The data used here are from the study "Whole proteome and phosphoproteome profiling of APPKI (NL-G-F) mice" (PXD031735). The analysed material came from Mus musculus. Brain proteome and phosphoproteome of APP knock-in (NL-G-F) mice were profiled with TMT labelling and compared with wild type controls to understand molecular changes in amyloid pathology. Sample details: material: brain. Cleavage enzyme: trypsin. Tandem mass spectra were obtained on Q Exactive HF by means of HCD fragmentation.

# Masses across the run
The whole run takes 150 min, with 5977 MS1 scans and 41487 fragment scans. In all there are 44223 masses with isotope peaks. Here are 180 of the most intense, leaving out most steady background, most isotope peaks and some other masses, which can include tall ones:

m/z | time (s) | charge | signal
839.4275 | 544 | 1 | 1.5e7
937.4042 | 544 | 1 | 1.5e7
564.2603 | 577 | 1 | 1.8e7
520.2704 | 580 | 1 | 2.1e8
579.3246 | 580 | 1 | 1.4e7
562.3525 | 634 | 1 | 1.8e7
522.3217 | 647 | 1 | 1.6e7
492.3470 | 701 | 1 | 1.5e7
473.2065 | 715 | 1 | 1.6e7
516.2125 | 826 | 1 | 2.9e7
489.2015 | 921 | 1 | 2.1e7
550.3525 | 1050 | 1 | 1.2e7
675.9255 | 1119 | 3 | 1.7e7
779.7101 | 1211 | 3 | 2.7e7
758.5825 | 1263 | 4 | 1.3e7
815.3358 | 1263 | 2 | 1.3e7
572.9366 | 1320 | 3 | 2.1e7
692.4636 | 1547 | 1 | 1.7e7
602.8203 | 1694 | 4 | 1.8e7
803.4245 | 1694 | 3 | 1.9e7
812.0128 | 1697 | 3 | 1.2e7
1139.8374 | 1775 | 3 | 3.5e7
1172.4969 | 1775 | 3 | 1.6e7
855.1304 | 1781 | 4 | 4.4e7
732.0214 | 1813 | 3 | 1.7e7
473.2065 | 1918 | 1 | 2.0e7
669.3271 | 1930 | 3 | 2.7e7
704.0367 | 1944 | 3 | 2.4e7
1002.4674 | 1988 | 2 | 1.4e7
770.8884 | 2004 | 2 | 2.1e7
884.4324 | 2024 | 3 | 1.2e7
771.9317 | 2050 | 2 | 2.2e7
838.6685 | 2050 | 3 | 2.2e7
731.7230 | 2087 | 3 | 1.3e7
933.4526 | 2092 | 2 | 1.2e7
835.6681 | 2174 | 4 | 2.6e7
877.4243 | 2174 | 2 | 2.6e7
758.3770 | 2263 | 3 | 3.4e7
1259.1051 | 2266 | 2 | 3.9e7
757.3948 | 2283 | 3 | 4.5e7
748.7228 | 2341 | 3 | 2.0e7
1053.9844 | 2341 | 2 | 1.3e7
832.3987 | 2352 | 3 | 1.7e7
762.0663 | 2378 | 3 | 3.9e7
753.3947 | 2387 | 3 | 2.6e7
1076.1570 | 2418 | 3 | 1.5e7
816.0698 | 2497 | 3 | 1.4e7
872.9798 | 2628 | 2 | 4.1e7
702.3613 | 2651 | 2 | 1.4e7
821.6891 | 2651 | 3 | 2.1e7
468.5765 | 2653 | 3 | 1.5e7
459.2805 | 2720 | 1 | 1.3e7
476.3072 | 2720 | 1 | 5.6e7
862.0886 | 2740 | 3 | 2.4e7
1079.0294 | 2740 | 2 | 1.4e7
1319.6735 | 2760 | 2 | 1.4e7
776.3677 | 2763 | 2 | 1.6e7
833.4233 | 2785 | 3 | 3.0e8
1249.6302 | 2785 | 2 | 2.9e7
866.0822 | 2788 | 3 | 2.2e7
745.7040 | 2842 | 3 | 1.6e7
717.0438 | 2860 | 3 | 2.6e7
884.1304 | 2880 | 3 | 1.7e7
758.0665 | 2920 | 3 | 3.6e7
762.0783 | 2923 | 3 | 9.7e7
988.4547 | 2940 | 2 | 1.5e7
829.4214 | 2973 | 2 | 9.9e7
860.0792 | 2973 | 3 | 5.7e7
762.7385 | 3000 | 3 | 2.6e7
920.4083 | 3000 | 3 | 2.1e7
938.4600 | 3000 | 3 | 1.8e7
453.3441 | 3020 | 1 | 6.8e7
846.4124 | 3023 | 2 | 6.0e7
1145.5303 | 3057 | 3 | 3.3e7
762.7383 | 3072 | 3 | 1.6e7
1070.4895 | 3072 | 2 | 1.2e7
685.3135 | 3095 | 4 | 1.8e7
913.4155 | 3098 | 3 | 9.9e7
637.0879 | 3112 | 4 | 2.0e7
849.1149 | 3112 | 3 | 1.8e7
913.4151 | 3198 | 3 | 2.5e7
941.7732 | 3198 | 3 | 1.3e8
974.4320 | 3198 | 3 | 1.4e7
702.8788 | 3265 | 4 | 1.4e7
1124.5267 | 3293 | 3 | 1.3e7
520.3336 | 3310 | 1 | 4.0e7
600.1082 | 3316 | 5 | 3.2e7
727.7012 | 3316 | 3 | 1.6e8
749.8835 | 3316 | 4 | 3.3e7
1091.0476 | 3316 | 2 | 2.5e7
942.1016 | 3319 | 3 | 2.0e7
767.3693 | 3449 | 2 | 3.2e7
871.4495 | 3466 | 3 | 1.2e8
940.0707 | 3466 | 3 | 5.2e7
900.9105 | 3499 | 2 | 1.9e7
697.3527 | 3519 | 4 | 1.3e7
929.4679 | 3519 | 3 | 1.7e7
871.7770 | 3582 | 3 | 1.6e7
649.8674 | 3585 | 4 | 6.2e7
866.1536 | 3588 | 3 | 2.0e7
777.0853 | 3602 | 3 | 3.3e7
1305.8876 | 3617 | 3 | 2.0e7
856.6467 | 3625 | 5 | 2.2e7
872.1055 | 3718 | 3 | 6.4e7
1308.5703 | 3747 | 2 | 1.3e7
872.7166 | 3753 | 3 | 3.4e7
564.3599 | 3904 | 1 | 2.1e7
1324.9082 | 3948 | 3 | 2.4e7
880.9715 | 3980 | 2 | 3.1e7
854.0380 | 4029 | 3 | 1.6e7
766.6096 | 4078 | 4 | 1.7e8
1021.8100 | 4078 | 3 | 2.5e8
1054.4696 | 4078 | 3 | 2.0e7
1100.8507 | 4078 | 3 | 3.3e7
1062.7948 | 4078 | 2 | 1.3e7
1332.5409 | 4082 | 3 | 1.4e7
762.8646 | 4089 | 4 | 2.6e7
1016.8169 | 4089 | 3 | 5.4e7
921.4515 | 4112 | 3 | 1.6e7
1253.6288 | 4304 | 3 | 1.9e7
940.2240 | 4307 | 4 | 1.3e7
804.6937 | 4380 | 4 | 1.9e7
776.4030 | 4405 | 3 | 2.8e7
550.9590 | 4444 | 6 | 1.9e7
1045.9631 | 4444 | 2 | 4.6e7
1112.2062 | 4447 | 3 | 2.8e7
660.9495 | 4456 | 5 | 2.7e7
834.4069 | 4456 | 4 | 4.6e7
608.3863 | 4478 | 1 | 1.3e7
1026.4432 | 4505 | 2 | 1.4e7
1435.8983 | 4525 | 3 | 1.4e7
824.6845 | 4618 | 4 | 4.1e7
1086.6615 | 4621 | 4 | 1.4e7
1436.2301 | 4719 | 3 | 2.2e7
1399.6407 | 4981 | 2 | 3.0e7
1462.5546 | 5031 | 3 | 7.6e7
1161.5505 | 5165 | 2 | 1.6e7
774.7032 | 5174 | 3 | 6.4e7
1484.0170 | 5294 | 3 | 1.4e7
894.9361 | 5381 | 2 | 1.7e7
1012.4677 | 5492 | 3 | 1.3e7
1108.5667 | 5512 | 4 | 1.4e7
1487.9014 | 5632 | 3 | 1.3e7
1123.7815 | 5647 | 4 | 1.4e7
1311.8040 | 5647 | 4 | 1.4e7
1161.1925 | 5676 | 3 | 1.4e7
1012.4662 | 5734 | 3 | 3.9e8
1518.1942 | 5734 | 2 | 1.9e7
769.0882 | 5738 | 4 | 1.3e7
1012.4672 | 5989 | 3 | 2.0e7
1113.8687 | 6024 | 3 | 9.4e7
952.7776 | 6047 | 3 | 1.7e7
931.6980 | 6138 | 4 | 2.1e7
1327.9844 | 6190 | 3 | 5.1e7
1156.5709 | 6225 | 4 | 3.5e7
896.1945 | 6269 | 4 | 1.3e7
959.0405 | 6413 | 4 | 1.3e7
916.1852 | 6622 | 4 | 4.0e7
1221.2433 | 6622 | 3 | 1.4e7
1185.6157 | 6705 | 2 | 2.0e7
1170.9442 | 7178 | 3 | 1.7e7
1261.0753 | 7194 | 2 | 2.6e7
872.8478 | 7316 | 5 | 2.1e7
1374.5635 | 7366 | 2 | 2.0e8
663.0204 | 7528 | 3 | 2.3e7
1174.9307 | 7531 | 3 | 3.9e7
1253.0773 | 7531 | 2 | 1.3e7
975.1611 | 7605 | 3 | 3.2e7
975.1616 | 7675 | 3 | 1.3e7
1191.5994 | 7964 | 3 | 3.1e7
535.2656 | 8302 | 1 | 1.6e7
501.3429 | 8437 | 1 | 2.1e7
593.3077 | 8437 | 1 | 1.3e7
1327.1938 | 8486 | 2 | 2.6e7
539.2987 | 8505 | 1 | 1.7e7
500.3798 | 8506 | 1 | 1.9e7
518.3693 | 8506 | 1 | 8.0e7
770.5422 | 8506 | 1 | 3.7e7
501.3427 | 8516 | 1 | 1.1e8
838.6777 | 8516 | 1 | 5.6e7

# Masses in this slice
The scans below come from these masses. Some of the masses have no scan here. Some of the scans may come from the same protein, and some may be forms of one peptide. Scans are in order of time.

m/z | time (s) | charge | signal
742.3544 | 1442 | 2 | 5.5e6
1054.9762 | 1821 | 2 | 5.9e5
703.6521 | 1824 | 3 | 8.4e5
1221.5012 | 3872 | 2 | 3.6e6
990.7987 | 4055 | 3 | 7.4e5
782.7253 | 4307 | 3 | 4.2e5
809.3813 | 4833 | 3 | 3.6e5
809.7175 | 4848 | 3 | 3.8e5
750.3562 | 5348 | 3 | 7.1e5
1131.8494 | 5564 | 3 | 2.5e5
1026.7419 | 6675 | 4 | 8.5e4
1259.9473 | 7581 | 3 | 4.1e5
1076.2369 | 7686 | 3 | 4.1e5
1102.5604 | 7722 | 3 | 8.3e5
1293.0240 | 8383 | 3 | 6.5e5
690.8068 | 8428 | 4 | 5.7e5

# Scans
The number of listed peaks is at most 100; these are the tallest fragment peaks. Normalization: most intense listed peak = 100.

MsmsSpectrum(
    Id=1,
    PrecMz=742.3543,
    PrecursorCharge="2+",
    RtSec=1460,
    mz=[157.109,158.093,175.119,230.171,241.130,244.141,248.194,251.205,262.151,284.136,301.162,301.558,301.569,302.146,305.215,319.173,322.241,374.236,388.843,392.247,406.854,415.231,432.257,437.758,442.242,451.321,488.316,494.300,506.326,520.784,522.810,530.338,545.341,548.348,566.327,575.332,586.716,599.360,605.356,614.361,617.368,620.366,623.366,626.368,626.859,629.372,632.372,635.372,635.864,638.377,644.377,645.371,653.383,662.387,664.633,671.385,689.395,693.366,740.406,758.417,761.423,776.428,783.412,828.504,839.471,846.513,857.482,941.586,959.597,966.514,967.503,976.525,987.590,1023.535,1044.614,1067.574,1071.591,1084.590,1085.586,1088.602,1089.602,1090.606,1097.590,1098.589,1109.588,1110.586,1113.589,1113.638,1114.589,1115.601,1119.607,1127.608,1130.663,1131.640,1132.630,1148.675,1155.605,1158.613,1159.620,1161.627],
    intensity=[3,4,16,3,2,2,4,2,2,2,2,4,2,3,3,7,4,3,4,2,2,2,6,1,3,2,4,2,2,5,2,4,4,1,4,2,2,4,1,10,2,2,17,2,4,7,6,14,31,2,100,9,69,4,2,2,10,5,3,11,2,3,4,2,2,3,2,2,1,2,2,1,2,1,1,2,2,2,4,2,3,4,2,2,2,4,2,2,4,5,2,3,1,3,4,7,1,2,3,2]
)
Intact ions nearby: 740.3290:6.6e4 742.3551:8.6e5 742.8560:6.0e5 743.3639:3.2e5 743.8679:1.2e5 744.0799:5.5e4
Top hit: [TMTpro]-S[Phospho]RS[Phospho]GSIIGSR (0.40) or [TMTpro]-S[Phospho]RSGS[Phospho]IIGSR (0.30) or [TMTpro]-SRS[Phospho]GS[Phospho]IIGSR (0.15) or [TMTpro]-S[Phospho]RSGSIIGS[Phospho]R (0.10)
The fragments leave the site open.
Protein: Serine/arginine-rich splicing factor 7 (Srsf7, Q8BL97)
Marked peaks for the first candidate: 157.109 (y1-H2O) | 158.093 (y1-NH3) | 175.119 (y1) | 244.141 (y2-H2O) | 262.151 (y2) | 301.162 (y3-H2O) | 302.146 (y3-NH3) | 305.215 (intact tag) | 319.173 (y3) | 415.231 (y4-NH3) | 432.257 (y4) | 530.338 (b2-H3PO4) | 545.341 (y5) | 614.361 (y6-H2O) | 632.372 (y6) | 671.385 (y7-H2O) | 689.395 (y7) | 693.366 (prec-H3PO4++) | 758.417 (y8-H3PO4)

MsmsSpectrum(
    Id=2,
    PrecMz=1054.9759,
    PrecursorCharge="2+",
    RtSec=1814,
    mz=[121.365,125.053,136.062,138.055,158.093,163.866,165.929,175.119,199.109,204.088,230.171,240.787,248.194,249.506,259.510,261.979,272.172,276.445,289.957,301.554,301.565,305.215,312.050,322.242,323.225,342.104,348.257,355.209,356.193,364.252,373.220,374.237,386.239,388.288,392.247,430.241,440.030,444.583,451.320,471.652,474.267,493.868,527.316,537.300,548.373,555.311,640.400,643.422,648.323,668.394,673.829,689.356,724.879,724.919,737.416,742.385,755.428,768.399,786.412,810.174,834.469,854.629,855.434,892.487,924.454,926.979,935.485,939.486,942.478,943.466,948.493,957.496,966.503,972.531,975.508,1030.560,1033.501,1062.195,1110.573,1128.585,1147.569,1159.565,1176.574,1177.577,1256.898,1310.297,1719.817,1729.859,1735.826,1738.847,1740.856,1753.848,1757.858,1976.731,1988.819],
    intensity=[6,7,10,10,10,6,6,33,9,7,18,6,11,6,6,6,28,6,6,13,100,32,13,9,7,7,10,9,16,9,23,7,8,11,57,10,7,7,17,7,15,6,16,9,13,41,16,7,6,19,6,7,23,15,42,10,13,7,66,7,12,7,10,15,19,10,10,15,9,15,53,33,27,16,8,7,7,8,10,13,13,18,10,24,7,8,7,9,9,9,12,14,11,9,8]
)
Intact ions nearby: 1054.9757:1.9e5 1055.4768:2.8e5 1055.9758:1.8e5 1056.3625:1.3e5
Top hit: [TMTpro]-SYIS[Phospho]PHSS[Phospho]PSQTPTR (0.90) or [TMTpro]-SYISPHS[Phospho]S[Phospho]PSQTPTR (0.10)
The fragments leave the site open.
Protein: Autophagy related 2B (Atg2b, A0A1Y7VNP1)
Marked peaks for the first candidate: 158.093 (y1-NH3) | 175.119 (y1) | 305.215 (intact tag) | 355.209 (y3-H2O) | 356.193 (y3-NH3) | 364.252 (a1) | 373.220 (y3) | 392.247 (b1) | 474.267 (y4) | 527.316 (a2) | 537.300 (b2-H2O) | 555.311 (b2) | 640.400 (a3) | 668.394 (b3) | 689.356 (y6) | 737.416 (b4-H3PO4) | 768.399 (y7-H2O) | 786.412 (y7) | 834.469 (b5-H3PO4) | 855.434 (y8-H3PO4) | 1176.574 (y11-H3PO4)

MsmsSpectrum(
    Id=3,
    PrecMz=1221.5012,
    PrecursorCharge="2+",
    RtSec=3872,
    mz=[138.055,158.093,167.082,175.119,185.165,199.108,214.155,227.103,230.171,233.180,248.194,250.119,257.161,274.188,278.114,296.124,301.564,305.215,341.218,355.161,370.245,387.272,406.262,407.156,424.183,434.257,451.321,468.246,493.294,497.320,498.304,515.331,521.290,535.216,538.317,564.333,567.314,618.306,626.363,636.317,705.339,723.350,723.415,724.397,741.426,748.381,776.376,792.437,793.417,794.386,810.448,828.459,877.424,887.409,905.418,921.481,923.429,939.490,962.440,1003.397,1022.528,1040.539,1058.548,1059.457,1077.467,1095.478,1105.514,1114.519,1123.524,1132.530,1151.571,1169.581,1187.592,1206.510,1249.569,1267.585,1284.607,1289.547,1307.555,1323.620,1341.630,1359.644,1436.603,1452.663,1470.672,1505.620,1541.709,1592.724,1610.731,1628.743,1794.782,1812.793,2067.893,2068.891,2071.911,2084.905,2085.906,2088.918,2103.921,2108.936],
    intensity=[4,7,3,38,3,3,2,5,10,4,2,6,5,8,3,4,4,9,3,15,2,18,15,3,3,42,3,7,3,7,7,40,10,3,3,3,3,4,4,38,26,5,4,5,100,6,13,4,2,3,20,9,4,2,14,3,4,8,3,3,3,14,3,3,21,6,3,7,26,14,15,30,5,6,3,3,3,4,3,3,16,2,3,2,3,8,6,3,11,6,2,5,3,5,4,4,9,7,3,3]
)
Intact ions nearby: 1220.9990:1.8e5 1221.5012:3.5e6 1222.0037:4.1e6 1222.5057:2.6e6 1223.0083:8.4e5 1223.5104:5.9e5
Top hit: [TMTpro]-ESDS[Phospho]AEGDETES[Phospho]PEQLVR (0.99)
Protein: DENN domain-containing protein 1A (Dennd1a, Q8K382)
Marked peaks: 158.093 (y1-NH3) | 175.119 (y1) | 199.108 (internal PE-CO) | 227.103 (internal PE) | 257.161 (y2-NH3) | 274.188 (y2) | 305.215 (intact tag) | 341.218 (internal QLV) | 355.161 (internal PEQ) | 370.245 (y3-NH3) | 387.272 (y3) | 406.262 (a1) | 434.257 (b1) | 468.246 (internal PEQL) | 493.294 (a2) | 497.320 (y4-H2O) | 498.304 (y4-NH3) | 515.331 (y4) | 521.290 (b2) | 567.314 (internal PEQLV) | 618.306 (b3-H2O) | 626.363 (y5-H2O) | 636.317 (b3) | 705.339 (b4-H3PO4) | 723.415 (y6-H2O) | 724.397 (y6-NH3) | 741.426 (y6) | 776.376 (b5-H3PO4) | 810.448 (y7-H3PO4) | 905.418 (b6-H3PO4) | 939.490 (y8-H3PO4) | 962.440 (b7-H3PO4) | 1003.397 (b6) | 1040.539 (y9-H3PO4) | 1077.467 (b8-H3PO4) | 1169.581 (y10-H3PO4) | 1206.510 (b9-H3PO4) | 1284.607 (y11-H3PO4) | 1307.555 (b10-H3PO4) | 1341.630 (y12-H3PO4) | 1436.603 (b11-H3PO4) | 1470.672 (y13-H3PO4) | 1541.709 (y14-H3PO4)

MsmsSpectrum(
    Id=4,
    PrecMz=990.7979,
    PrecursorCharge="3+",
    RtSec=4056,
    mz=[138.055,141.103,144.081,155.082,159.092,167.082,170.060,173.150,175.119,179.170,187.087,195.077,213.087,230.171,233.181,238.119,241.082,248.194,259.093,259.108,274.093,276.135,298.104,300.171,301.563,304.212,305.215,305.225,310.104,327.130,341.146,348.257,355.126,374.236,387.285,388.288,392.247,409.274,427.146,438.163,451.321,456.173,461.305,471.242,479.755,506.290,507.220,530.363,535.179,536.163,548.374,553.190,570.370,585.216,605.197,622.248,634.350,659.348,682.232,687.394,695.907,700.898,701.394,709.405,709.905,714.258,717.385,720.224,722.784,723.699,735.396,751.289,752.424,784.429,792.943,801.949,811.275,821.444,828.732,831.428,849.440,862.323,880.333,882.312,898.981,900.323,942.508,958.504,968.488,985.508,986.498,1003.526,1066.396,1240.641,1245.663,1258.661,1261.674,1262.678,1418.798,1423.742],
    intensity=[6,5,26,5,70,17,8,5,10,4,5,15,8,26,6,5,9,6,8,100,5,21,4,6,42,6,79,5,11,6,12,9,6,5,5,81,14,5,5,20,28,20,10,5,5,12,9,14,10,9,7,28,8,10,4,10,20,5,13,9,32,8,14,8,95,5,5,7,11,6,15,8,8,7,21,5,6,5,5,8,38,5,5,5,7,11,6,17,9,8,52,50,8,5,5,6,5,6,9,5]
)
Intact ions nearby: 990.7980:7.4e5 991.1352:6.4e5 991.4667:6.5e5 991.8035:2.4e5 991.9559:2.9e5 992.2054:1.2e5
Top hit: [TMTpro]-SNQTNHK[TMTpro]PS[Phospho]PDQDEEEGIWA (0.99)
Protein: Isoform 2 of ELKS/Rab6-interacting/CAST family member 1 (Erc1, Q99MI1-2) (or a close relative)
Marked peaks: 159.092 (imm. W) | 276.135 (y2) | 305.215 (intact tag) | 341.146 (internal PDQ) | 392.247 (b1) | 456.173 (internal PDQD) | 506.290 (b2) | 585.216 (internal PDQDE) | 605.197 (internal PS[Phospho]PDQ) | 634.350 (b3) | 700.898 (b7-H2O++) | 701.394 (b7-NH3++) | 709.905 (b7++) | 714.258 (internal PDQDEE) | 717.385 (b4-H2O) | 720.224 (internal PS[Phospho]PDQD) | 735.396 (b4) | 792.943 (b9-H3PO4++) | 821.444 (a5) | 831.428 (b5-H2O) | 849.440 (b5) | 898.981 (b11-H3PO4++) | 958.504 (a6) | 968.488 (b6-H2O) | 986.498 (b6) | 1418.798 (b7)

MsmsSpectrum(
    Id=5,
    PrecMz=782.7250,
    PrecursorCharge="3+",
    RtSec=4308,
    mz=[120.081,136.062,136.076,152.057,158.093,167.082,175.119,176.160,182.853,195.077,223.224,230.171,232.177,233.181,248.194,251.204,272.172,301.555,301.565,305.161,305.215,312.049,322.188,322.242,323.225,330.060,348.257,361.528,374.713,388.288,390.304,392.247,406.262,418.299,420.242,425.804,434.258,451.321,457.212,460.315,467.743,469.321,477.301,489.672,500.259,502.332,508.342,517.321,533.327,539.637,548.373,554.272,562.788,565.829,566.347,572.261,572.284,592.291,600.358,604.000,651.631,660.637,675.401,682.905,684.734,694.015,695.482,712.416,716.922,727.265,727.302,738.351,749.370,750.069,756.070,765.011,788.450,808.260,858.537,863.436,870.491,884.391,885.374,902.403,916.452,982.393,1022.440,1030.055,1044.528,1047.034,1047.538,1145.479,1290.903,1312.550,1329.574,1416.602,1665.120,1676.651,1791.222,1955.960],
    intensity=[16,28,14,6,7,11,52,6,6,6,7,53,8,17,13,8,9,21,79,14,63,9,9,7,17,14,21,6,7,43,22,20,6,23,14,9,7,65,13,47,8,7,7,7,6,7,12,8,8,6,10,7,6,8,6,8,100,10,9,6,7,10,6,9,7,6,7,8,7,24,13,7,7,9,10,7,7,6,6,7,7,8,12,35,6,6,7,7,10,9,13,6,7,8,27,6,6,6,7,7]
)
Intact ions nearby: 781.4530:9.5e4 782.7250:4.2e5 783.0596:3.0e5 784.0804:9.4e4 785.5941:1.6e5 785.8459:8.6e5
Top hit: [TMTpro]-LK[TMTpro]S[Phospho]PSQDNTDSYFR (0.99)
Protein: RAS protein activator like 2 (Rasal2, E9PW37)
Marked peaks: 120.081 (imm. F) | 136.076 (imm. Y) | 158.093 (y1-NH3) | 175.119 (y1) | 305.161 (y2-NH3) | 305.215 (intact tag) | 322.188 (y2) | 390.304 (a1) | 418.299 (b1) | 425.804 (b2++) | 460.315 (b3-H3PO4++) | 554.272 (y4-H2O) | 572.284 (y4) | 750.069 (prec-H3PO4+++) | 884.391 (y7-H2O) | 885.374 (y7-NH3) | 902.403 (y7) | 1145.479 (y9) | 1312.550 (y11-NH3) | 1329.574 (y11)

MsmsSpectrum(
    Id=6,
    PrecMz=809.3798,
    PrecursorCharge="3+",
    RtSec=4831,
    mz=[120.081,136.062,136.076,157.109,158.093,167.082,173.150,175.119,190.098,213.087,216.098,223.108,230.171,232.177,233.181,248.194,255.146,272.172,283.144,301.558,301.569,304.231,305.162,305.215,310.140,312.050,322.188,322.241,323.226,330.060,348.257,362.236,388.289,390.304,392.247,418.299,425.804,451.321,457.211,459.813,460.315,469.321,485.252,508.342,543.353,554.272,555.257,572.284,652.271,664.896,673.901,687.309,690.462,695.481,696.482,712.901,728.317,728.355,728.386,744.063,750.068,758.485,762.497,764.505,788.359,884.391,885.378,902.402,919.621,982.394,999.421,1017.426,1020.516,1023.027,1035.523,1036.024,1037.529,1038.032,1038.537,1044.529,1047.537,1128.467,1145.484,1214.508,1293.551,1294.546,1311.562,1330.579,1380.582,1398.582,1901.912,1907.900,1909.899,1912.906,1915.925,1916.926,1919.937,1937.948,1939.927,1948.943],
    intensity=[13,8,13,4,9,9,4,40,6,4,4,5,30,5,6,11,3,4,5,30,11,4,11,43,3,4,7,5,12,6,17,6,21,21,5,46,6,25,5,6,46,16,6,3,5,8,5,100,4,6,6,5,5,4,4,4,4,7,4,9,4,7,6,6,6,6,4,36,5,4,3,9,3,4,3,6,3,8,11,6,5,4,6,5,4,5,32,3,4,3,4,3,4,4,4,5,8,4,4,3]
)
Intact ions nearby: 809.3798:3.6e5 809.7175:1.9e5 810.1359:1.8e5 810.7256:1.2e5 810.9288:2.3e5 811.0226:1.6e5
Compared with scan 5, this peptide measures about 79.96 Da heavier. Shared peaks include that scan's b1, b2++, y1, y2, y4, y7 and y9.
Top hit: [TMTpro]-LK[TMTpro]S[Phospho]PS[Phospho]QDNTDSYFR (0.99)
Protein: RAS protein activator like 2 (Rasal2, E9PW37)
Marked peaks: 120.081 (imm. F) | 136.076 (imm. Y) | 157.109 (y1-H2O) | 158.093 (y1-NH3) | 175.119 (y1) | 216.098 (internal NT) | 305.162 (y2-NH3) | 305.215 (intact tag) | 322.188 (y2) | 390.304 (a1) | 418.299 (b1) | 425.804 (b2++) | 460.315 (b3-H3PO4++) | 485.252 (y3) | 554.272 (y4-H2O) | 555.257 (y4-NH3) | 572.284 (y4) | 687.309 (y5) | 788.359 (y6) | 884.391 (y7-H2O) | 885.378 (y7-NH3) | 902.402 (y7) | 919.621 (b3-H3PO4) | 999.421 (y8-H2O) | 1017.426 (y8) | 1128.467 (y9-NH3) | 1145.484 (y9) | 1214.508 (y10-H3PO4) | 1311.562 (y11-H3PO4)

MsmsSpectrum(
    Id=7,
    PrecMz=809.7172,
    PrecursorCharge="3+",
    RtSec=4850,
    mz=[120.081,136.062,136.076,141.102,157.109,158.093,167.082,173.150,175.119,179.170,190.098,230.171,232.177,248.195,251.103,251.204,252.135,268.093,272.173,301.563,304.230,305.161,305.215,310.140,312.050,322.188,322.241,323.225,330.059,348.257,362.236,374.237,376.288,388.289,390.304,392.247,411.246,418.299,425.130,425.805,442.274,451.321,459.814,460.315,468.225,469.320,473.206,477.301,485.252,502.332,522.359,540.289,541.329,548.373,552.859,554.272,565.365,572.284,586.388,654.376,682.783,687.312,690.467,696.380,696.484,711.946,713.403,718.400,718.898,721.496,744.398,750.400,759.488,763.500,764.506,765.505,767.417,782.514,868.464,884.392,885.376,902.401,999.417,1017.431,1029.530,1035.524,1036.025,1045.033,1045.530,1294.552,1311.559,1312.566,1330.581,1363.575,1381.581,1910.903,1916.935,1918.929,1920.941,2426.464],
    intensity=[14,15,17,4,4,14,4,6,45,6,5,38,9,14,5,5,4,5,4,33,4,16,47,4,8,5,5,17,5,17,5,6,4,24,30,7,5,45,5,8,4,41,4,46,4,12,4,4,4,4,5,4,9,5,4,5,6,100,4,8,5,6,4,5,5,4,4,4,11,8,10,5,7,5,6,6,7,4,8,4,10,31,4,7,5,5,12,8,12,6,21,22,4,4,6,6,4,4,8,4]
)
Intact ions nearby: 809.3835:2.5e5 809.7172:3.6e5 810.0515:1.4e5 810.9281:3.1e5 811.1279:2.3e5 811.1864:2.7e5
Top hit: [TMTpro]-LK[TMTpro]S[Phospho]PS[Phospho]QDNTDSYFR isolated at M+1 (0.99)
Protein: RAS protein activator like 2 (Rasal2, E9PW37)
Marked peaks: 120.081 (imm. F) | 136.076 (imm. Y) | 157.109 (y1-H2O) | 158.093 (y1-NH3) | 175.119 (y1) | 305.161 (y2-NH3) | 305.215 (intact tag) | 322.188 (y2) | 390.304 (a1) | 418.299 (b1) | 425.805 (b2++) | 460.315 (b3-H3PO4++) | 468.225 (y3-NH3) | 485.252 (y3) | 554.272 (y4-H2O) | 572.284 (y4) | 687.312 (y5) | 884.392 (y7-H2O) | 885.376 (y7-NH3) | 902.401 (y7) | 999.417 (y8-H2O) | 1017.431 (y8) | 1311.559 (y11-H3PO4) | 1312.566 (y11-H3PO4 isotope)

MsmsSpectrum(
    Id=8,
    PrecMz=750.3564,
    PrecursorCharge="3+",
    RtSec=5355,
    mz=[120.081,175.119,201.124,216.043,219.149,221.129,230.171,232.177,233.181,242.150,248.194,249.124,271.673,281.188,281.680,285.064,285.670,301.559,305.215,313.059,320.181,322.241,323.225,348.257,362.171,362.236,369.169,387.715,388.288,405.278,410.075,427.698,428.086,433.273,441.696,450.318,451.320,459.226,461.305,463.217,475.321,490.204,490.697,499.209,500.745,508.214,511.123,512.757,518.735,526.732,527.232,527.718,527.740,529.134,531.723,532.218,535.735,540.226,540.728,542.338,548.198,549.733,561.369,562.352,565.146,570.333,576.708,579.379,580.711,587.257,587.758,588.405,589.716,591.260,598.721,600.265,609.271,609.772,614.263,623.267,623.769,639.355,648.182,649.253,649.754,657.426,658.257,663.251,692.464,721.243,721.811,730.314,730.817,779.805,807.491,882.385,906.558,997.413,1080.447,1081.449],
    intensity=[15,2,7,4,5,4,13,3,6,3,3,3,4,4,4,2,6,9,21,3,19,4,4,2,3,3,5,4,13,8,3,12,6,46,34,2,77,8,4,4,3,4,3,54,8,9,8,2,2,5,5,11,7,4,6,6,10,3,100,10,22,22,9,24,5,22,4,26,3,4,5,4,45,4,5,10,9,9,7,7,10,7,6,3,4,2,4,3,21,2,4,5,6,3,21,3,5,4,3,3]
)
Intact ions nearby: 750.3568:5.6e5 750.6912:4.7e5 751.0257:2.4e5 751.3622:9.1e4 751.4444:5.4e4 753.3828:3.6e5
Top hit: [TMTpro]-QHS[Phospho]Y[Phospho]DTFVDLQK[TMTpro] (0.95)
Protein: Glutamate receptor ionotropic, NMDA 2B (Grin2b, Q01097)
Marked peaks: 120.081 (imm. F) | 216.043 (imm. Y(ph)) | 221.129 (internal TF-CO) | 242.150 (internal LQ) | 249.124 (internal TF) | 281.680 (y2-NH3++) | 285.670 (b2++) | 305.215 (intact tag) | 320.181 (b3-H3PO4++) | 362.171 (internal FVD) | 369.169 (b3++) | 405.278 (a1) | 433.273 (b1) | 441.696 (b4-H3PO4++) | 451.320 (y1) | 463.217 (internal DTFV) | 499.209 (b5-H3PO4++) | 542.338 (a2) | 548.198 (b5++) | 549.733 (b6-H3PO4++) | 561.369 (y2-H2O) | 562.352 (y2-NH3) | 570.333 (b2) | 579.379 (y2) | 589.716 (b6-H2O++) | 598.721 (b6++) | 623.267 (b7-H3PO4++) | 623.769 (b7-H3PO4++ isotope) | 639.355 (b3-H3PO4) | 663.251 (b7-H2O++) | 692.464 (y3) | 730.314 (b9-H3PO4++) | 730.817 (b9-H3PO4++ isotope) | 807.491 (y4) | 882.385 (b4-H3PO4) | 906.558 (y5) | 997.413 (b5-H3PO4)

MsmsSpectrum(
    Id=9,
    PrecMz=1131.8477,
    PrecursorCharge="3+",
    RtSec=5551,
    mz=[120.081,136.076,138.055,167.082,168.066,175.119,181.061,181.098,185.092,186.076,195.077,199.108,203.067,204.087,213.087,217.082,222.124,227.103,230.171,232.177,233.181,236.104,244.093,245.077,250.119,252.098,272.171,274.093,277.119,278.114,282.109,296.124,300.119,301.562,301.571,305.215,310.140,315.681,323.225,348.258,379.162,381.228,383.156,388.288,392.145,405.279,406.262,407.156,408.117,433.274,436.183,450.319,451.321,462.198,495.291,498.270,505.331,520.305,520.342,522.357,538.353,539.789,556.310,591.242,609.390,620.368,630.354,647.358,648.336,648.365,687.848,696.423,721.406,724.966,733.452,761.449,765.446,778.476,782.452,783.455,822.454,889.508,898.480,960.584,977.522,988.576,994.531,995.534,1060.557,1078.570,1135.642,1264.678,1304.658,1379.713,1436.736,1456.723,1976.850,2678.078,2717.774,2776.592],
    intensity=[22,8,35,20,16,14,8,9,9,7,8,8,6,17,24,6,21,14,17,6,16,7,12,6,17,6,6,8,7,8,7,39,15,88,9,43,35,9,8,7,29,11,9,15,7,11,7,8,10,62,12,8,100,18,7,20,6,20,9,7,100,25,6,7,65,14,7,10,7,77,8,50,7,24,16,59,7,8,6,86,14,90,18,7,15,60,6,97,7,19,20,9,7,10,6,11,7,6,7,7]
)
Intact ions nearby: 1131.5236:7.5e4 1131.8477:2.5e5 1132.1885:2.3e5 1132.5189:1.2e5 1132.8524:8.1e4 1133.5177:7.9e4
Top hit: [TMTpro]-QSQIQVFEDGADTTS[Phospho]PET[Phospho]PDSSASK[TMTpro] (0.65) or [TMTpro]-QSQIQVFEDGADT[Phospho]TSPET[Phospho]PDSSASK[TMTpro] (0.15) or [TMTpro]-QSQIQVFEDGADTT[Phospho]SPET[Phospho]PDSSASK[TMTpro] (0.15)
The fragments leave the site open.
Protein: Dynactin subunit 1 (Dctn1, O08788)
Marked peaks for the first candidate: 120.081 (imm. F) | 185.092 (internal PD-CO) | 199.108 (internal PE-CO) | 203.067 (internal DS) | 213.087 (internal PD) | 217.082 (internal DT) | 227.103 (internal PE) | 244.093 (internal DGA) | 245.077 (internal ED) | 277.119 (internal FE) | 282.109 (internal PDS-H2O) | 300.119 (internal PDS) | 305.215 (intact tag) | 392.145 (internal FED) | 405.279 (a1) | 408.117 (internal PET[Phospho]) | 433.274 (b1) | 451.321 (y1) | 498.270 (y7++) | 520.305 (b2) | 520.342 (y2-H2O) | 538.353 (y2) | 539.789 (y8-H3PO4++) | 609.390 (y3) | 620.368 (a3) | 630.354 (b3-H2O) | 648.365 (b3) | 696.423 (y4) | 733.452 (a4) | 761.449 (b4) | 765.446 (y5-H2O) | 783.455 (y5) | 889.508 (b5) | 898.480 (y6) | 960.584 (a6) | 977.522 (y7-H2O) | 988.576 (b6) | 995.534 (y7) | 1078.570 (y8-H3PO4) | 1135.642 (b7) | 1264.678 (b8) | 1304.658 (y10-H3PO4) | 1379.713 (b9) | 1436.736 (b10)

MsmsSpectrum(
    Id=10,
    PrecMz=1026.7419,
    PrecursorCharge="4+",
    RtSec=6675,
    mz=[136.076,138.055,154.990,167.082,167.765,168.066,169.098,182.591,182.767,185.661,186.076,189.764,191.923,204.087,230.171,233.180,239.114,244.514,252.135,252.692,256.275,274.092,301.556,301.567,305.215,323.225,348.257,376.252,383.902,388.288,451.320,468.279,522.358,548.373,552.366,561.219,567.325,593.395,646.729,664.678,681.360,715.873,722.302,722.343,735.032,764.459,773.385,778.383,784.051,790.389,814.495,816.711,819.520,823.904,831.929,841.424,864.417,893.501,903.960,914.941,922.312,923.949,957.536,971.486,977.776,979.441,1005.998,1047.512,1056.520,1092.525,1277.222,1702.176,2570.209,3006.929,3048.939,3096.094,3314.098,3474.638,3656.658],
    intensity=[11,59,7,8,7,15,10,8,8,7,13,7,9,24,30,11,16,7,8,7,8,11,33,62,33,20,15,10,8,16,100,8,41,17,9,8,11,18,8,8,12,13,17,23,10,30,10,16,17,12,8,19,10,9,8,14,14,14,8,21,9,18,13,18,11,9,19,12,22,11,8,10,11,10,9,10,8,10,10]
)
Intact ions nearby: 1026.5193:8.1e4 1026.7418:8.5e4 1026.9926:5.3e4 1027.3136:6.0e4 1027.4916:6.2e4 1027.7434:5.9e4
Top hit: [TMTpro]-YSGHDDLIRS[Phospho]DVSDIS[Phospho]THTVTYGNIEGNAAK[TMTpro] (0.25) or [TMTpro]-YSGHDDLIRS[Phospho]DVSDISTHTVTY[Phospho]GNIEGNAAK[TMTpro] (0.20) or [TMTpro]-YSGHDDLIRS[Phospho]DVSDIST[Phospho]HTVTYGNIEGNAAK[TMTpro] (0.15) or [TMTpro]-YSGHDDLIRS[Phospho]DVSDISTHT[Phospho]VTYGNIEGNAAK[TMTpro] (0.15)
The fragments leave the site open.
Protein: Glutamate receptor ionotropic, NMDA 2B (Grin2b, Q01097), if the peptide is right
Marked peaks for the first candidate: 136.076 (imm. Y) | 305.215 (intact tag) | 451.320 (y1) | 468.279 (b1) | 522.358 (y2) | 593.395 (y3) | 681.360 (b9++) | 715.873 (b10-H3PO4++) | 764.459 (y5) | 773.385 (b11-H3PO4++) | 864.417 (b5) | 893.501 (y6) | 923.949 (b14-H3PO4++) | 979.441 (b6) | 1092.525 (b7)

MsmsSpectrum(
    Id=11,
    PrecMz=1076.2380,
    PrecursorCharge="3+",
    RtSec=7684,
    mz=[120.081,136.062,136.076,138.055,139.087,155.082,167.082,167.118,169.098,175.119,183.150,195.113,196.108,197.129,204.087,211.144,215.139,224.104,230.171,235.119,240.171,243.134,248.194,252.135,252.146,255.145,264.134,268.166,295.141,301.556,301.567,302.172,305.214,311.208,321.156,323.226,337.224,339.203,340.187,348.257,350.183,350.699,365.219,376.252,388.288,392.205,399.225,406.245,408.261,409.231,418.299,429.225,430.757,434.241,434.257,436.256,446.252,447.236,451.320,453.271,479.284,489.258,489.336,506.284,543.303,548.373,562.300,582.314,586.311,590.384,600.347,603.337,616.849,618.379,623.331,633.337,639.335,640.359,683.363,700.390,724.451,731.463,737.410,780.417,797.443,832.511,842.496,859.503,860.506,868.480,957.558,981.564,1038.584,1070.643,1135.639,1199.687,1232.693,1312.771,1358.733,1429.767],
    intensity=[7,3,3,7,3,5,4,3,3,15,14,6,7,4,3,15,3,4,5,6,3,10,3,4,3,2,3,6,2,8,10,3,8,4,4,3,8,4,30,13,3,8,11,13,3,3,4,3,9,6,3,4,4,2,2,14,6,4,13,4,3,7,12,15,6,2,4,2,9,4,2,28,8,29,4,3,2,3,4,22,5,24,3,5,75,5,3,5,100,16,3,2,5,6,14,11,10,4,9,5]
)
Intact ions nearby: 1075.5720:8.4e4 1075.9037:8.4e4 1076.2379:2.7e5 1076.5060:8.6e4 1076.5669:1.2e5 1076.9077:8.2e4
Top hit: [TMTpro]-ALELEPLELEGSLAGS[Phospho]PPGLAPPPPPHR isolated at M+1 (0.99)
Protein: Proline-rich protein 7 (Prr7, Q3V0I2)
Marked peaks: 155.082 (internal PG) | 167.118 (internal PP-CO) | 169.098 (internal AP) | 175.119 (y1) | 183.150 (internal PL-CO) | 195.113 (internal PP) | 211.144 (internal PL) | 215.139 (internal LE-CO) | 235.119 (internal PH) | 243.134 (internal LE) | 252.135 (internal PPG) | 268.166 (internal PGL) | 302.172 (y5++) | 305.214 (intact tag) | 339.203 (internal PGLA) | 340.187 (internal LEP) | 348.257 (a1) | 350.699 (y6++) | 365.219 (internal PPGL) | 376.252 (b1) | 392.205 (y3-NH3) | 399.225 (y7++) | 409.231 (y3) | 429.225 (internal PPPH) | 436.256 (internal PPGLA) | 453.271 (internal LEPL) | 489.258 (y4-NH3) | 489.336 (b2) | 506.284 (y4) | 582.314 (internal PLELE) | 586.311 (y5-NH3) | 590.384 (a3) | 603.337 (y5) | 616.849 (y12++) | 618.379 (b3) | 623.331 (internal PPPPPH) | 639.335 (internal PLELEG) | 683.363 (y6-NH3) | 700.390 (y6) | 731.463 (b4) | 780.417 (y7-NH3) | 797.443 (y7) | 832.511 (a5) | 842.496 (b5-H2O) | 860.506 (b5) | 868.480 (y8) | 957.558 (b6) | 981.564 (y9) | 1038.584 (y10) | 1070.643 (b7) | 1135.639 (y11) | 1199.687 (b8) | 1232.693 (y12) | 1312.771 (b9) | 1358.733 (y14-H3PO4) | 1429.767 (y15-H3PO4)

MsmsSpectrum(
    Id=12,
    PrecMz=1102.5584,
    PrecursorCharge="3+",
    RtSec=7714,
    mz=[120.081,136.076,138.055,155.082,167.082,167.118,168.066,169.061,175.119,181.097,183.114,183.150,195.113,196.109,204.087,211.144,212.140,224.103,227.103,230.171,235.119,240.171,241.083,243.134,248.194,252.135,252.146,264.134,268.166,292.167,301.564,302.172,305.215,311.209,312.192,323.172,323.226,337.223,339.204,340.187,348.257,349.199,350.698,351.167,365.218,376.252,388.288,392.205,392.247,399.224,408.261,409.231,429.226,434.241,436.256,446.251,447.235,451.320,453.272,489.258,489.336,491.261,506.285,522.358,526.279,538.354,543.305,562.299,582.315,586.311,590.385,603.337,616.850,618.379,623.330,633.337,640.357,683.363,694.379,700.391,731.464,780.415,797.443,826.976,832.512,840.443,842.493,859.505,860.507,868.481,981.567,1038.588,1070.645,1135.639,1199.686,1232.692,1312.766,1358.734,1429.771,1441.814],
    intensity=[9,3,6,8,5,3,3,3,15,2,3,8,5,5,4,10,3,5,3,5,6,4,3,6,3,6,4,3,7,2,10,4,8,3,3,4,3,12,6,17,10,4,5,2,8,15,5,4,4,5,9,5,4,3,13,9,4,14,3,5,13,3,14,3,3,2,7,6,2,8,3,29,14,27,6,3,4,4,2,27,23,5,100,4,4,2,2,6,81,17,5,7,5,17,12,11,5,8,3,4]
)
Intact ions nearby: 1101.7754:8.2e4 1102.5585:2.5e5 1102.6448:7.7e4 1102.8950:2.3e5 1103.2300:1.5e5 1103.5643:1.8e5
Top hit: [TMTpro]-ALELEPLELEGS[Phospho]LAGS[Phospho]PPGLAPPPPPHR (0.99)
Protein: Proline-rich protein 7 (Prr7, Q3V0I2)
Marked peaks: 155.082 (internal PG) | 167.118 (internal PP-CO) | 175.119 (y1) | 183.150 (internal PL-CO) | 195.113 (internal PP) | 211.144 (internal PL) | 227.103 (internal EP) | 235.119 (internal PH) | 243.134 (internal LE) | 252.135 (internal PPG) | 268.166 (internal PGL) | 292.167 (internal PPP) | 302.172 (y5++) | 305.215 (intact tag) | 339.204 (internal PGLA) | 340.187 (internal LEP) | 348.257 (a1) | 350.698 (y6++) | 365.218 (internal PPGL) | 376.252 (b1) | 392.205 (y3-NH3) | 399.224 (y7++) | 409.231 (y3) | 429.226 (internal PPPH) | 436.256 (internal PPGLA) | 453.272 (internal LEPL) | 489.258 (y4-NH3) | 489.336 (b2) | 506.285 (y4) | 526.279 (internal PPPPH) | 582.315 (internal PLELE) | 586.311 (y5-NH3) | 590.385 (a3) | 603.337 (y5) | 616.850 (y12++) | 618.379 (b3) | 623.330 (internal PPPPPH) | 683.363 (y6-NH3) | 700.391 (y6) | 731.464 (b4) | 780.415 (y7-NH3) | 797.443 (y7) | 832.512 (a5) | 842.493 (b5-H2O) | 860.507 (b5) | 868.481 (y8) | 981.567 (y9) | 1038.588 (y10) | 1070.645 (b7) | 1135.639 (y11) | 1199.686 (b8) | 1232.692 (y12) | 1312.766 (b9) | 1358.734 (y14-H3PO4) | 1429.771 (y15-H3PO4) | 1441.814 (b10)

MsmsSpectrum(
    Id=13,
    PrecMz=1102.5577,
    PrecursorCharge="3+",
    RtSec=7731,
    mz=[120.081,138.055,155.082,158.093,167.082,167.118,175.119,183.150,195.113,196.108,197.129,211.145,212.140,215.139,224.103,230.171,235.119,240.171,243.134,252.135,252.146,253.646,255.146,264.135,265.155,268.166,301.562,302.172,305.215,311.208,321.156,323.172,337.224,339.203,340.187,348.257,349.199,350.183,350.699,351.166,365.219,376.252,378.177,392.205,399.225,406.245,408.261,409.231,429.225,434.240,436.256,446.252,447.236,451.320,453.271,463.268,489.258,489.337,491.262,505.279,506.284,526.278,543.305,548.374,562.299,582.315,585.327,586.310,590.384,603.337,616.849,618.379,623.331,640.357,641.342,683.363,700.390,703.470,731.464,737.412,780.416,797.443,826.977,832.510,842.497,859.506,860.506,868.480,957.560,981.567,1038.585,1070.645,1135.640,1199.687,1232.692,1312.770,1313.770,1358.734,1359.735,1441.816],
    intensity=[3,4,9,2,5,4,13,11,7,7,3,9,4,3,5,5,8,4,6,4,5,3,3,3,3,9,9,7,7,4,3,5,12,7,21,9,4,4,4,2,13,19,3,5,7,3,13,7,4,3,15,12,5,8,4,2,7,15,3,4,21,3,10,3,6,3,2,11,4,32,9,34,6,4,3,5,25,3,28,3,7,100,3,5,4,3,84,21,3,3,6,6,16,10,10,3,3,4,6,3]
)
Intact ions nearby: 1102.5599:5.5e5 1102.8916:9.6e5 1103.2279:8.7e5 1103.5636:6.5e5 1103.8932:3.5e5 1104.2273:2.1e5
The same precursor as scan 12 and at about the same time. The peaks in common include scan 12's y7, y7++, y8, y9, y10, y11, y12 and y12++.
Top hit: [TMTpro]-ALELEPLELEGS[Phospho]LAGS[Phospho]PPGLAPPPPPHR (0.99)
Protein: Proline-rich protein 7 (Prr7, Q3V0I2)
Marked peaks: 155.082 (internal PG) | 158.093 (y1-NH3) | 167.118 (internal PP-CO) | 175.119 (y1) | 183.150 (internal PL-CO) | 195.113 (internal PP) | 211.145 (internal PL) | 215.139 (internal LE-CO) | 235.119 (internal PH) | 243.134 (internal LE) | 252.135 (internal PPG) | 253.646 (y4++) | 268.166 (internal PGL) | 302.172 (y5++) | 305.215 (intact tag) | 339.203 (internal PGLA) | 340.187 (internal LEP) | 348.257 (a1) | 350.699 (y6++) | 365.219 (internal PPGL) | 376.252 (b1) | 392.205 (y3-NH3) | 399.225 (y7++) | 409.231 (y3) | 429.225 (internal PPPH) | 436.256 (internal PPGLA) | 453.271 (internal LEPL) | 489.258 (y4-NH3) | 489.337 (b2) | 506.284 (y4) | 526.278 (internal PPPPH) | 582.315 (internal PLELE) | 586.310 (y5-NH3) | 590.384 (a3) | 603.337 (y5) | 616.849 (y12++) | 618.379 (b3) | 623.331 (internal PPPPPH) | 683.363 (y6-NH3) | 700.390 (y6) | 703.470 (a4) | 731.464 (b4) | 780.416 (y7-NH3) | 797.443 (y7) | 832.510 (a5) | 842.497 (b5-H2O) | 860.506 (b5) | 868.480 (y8) | 957.560 (b6) | 981.567 (y9) | 1038.585 (y10) | 1070.645 (b7) | 1135.640 (y11) | 1199.687 (b8) | 1232.692 (y12) | 1312.770 (b9) | 1313.770 (b9 isotope) | 1358.734 (y14-H3PO4) | 1359.735 (y14-H3PO4 isotope) | 1441.816 (b10)

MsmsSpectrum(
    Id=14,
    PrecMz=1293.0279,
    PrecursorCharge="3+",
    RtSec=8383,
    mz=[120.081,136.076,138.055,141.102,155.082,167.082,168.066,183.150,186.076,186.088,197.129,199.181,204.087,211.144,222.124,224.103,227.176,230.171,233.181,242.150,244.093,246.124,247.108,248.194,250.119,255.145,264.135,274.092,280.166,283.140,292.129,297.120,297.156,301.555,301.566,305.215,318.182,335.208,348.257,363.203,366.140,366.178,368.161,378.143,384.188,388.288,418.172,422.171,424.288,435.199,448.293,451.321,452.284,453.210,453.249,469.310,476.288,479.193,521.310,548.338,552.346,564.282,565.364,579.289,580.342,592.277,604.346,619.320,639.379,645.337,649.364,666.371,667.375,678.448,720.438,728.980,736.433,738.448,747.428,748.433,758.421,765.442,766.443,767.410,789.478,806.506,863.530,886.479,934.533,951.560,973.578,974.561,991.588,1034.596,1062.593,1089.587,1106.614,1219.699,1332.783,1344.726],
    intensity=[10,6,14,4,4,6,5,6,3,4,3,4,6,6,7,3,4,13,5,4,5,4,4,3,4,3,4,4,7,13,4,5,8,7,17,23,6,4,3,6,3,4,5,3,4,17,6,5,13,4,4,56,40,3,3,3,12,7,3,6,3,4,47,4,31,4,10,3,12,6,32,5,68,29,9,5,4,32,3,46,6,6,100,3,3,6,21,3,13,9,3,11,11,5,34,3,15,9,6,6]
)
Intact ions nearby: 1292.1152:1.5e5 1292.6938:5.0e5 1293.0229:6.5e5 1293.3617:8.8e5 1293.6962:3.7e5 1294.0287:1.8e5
Top hit: [TMTpro]-FQSVPAQPGQTS[Phospho]PLLQYFGILLDQGQLNK[TMTpro] isolated at M+1 (0.85) or [TMTpro]-FQSVPAQPGQT[Phospho]SPLLQYFGILLDQGQLNK[TMTpro] isolated at M+1 (0.10)
The fragments leave the site open.
Protein: Clathrin heavy chain 1 (Cltc, Q68FD5)
Marked peaks for the first candidate: 120.081 (imm. F) | 136.076 (imm. Y) | 155.082 (internal PG) | 183.150 (internal PL-CO) | 186.088 (internal GQ) | 197.129 (internal VP) | 199.181 (internal LL-CO) | 211.144 (internal PL) | 227.176 (internal LL) | 242.150 (internal LQ) | 244.093 (internal DQ) | 264.135 (internal QY-CO) | 283.140 (internal QPG) | 292.129 (internal QY) | 297.156 (internal PAQ) | 305.215 (intact tag) | 318.182 (internal FGI) | 368.161 (internal YFG) | 378.143 (internal S[Phospho]PL) | 384.188 (internal PGQT) | 424.288 (a1) | 451.321 (y1) | 452.284 (b1) | 479.193 (internal TS[Phospho]PL) | 548.338 (y2-NH3) | 552.346 (a2) | 565.364 (y2) | 579.289 (internal PAQPGQ) | 580.342 (b2) | 639.379 (a3) | 649.364 (b3-H2O) | 667.375 (b3) | 678.448 (y3) | 738.448 (a4) | 748.433 (b4-H2O) | 766.443 (b4) | 789.478 (y4-NH3) | 806.506 (y4) | 863.530 (y5) | 934.533 (b6) | 974.561 (y6-NH3) | 991.588 (y6) | 1034.596 (a7) | 1062.593 (b7) | 1089.587 (y7-NH3) | 1106.614 (y7) | 1219.699 (y8) | 1332.783 (y9) | 1344.726 (b10)

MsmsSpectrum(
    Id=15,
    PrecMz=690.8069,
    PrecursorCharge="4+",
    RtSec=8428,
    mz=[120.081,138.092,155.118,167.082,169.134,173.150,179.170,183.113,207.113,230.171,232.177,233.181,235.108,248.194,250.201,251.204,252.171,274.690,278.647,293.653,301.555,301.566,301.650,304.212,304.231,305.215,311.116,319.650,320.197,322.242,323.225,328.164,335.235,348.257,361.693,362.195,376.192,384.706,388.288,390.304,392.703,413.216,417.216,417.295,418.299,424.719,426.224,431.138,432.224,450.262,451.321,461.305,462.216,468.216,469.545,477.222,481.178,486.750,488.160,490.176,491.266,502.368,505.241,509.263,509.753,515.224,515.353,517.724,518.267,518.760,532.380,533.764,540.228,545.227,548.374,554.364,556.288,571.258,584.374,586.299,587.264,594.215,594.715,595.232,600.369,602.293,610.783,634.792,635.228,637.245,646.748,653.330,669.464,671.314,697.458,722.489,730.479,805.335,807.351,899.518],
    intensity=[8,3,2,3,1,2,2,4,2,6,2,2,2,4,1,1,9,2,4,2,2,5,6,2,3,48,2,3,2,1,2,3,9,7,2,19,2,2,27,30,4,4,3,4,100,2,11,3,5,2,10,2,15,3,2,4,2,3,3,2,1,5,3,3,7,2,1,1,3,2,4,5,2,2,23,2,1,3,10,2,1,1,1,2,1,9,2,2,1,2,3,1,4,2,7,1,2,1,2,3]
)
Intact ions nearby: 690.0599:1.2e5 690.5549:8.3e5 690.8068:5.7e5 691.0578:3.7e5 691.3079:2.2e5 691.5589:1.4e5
Top hit: no peptide assigned

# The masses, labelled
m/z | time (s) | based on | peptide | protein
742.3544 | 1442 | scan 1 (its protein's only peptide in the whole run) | [TMTpro]-S[Phospho]RS[Phospho]GSIIGSR (site uncertain) | Srsf7 (rests on one peptide)
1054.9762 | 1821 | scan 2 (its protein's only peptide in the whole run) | [TMTpro]-SYIS[Phospho]PHSS[Phospho]PSQTPTR (site uncertain) | Atg2b (rests on one peptide)
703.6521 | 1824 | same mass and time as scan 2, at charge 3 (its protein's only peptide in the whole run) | [TMTpro]-SYIS[Phospho]PHSS[Phospho]PSQTPTR (site uncertain) | Atg2b (rests on one peptide)
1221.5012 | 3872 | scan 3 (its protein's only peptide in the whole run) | [TMTpro]-ESDS[Phospho]AEGDETES[Phospho]PEQLVR | Dennd1a (rests on one peptide)
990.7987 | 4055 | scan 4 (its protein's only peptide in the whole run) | [TMTpro]-SNQTNHK[TMTpro]PS[Phospho]PDQDEEEGIWA | Erc1 (or a close relative) (rests on one peptide)
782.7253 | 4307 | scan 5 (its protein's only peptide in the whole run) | [TMTpro]-LK[TMTpro]S[Phospho]PSQDNTDSYFR | Rasal2 (rests on one peptide)
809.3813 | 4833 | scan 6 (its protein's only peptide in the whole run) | [TMTpro]-LK[TMTpro]S[Phospho]PS[Phospho]QDNTDSYFR | Rasal2 (rests on one peptide)
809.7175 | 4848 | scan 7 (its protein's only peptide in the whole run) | [TMTpro]-LK[TMTpro]S[Phospho]PS[Phospho]QDNTDSYFR isolated at M+1 | Rasal2 (rests on one peptide)
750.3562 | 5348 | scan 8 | [TMTpro]-QHS[Phospho]Y[Phospho]DTFVDLQK[TMTpro] | Grin2b
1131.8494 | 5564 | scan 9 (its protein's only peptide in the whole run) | [TMTpro]-QSQIQVFEDGADTTS[Phospho]PET[Phospho]PDSSASK[TMTpro] (site uncertain) | Dctn1 (rests on one peptide)
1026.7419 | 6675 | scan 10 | [TMTpro]-YSGHDDLIRS[Phospho]DVSDIS[Phospho]THTVTYGNIEGNAAK[TMTpro] (only a guess) | Grin2b, if the peptide is right
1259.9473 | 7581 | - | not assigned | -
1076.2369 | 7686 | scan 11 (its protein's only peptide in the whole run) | [TMTpro]-ALELEPLELEGSLAGS[Phospho]PPGLAPPPPPHR isolated at M+1 | Prr7 (rests on one peptide)
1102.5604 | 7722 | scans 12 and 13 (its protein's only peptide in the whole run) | [TMTpro]-ALELEPLELEGS[Phospho]LAGS[Phospho]PPGLAPPPPPHR | Prr7 (rests on one peptide)
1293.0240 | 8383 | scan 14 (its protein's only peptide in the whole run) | [TMTpro]-FQSVPAQPGQTS[Phospho]PLLQYFGILLDQGQLNK[TMTpro] isolated at M+1 (site uncertain) | Cltc (rests on one peptide)
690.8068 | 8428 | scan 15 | not assigned | -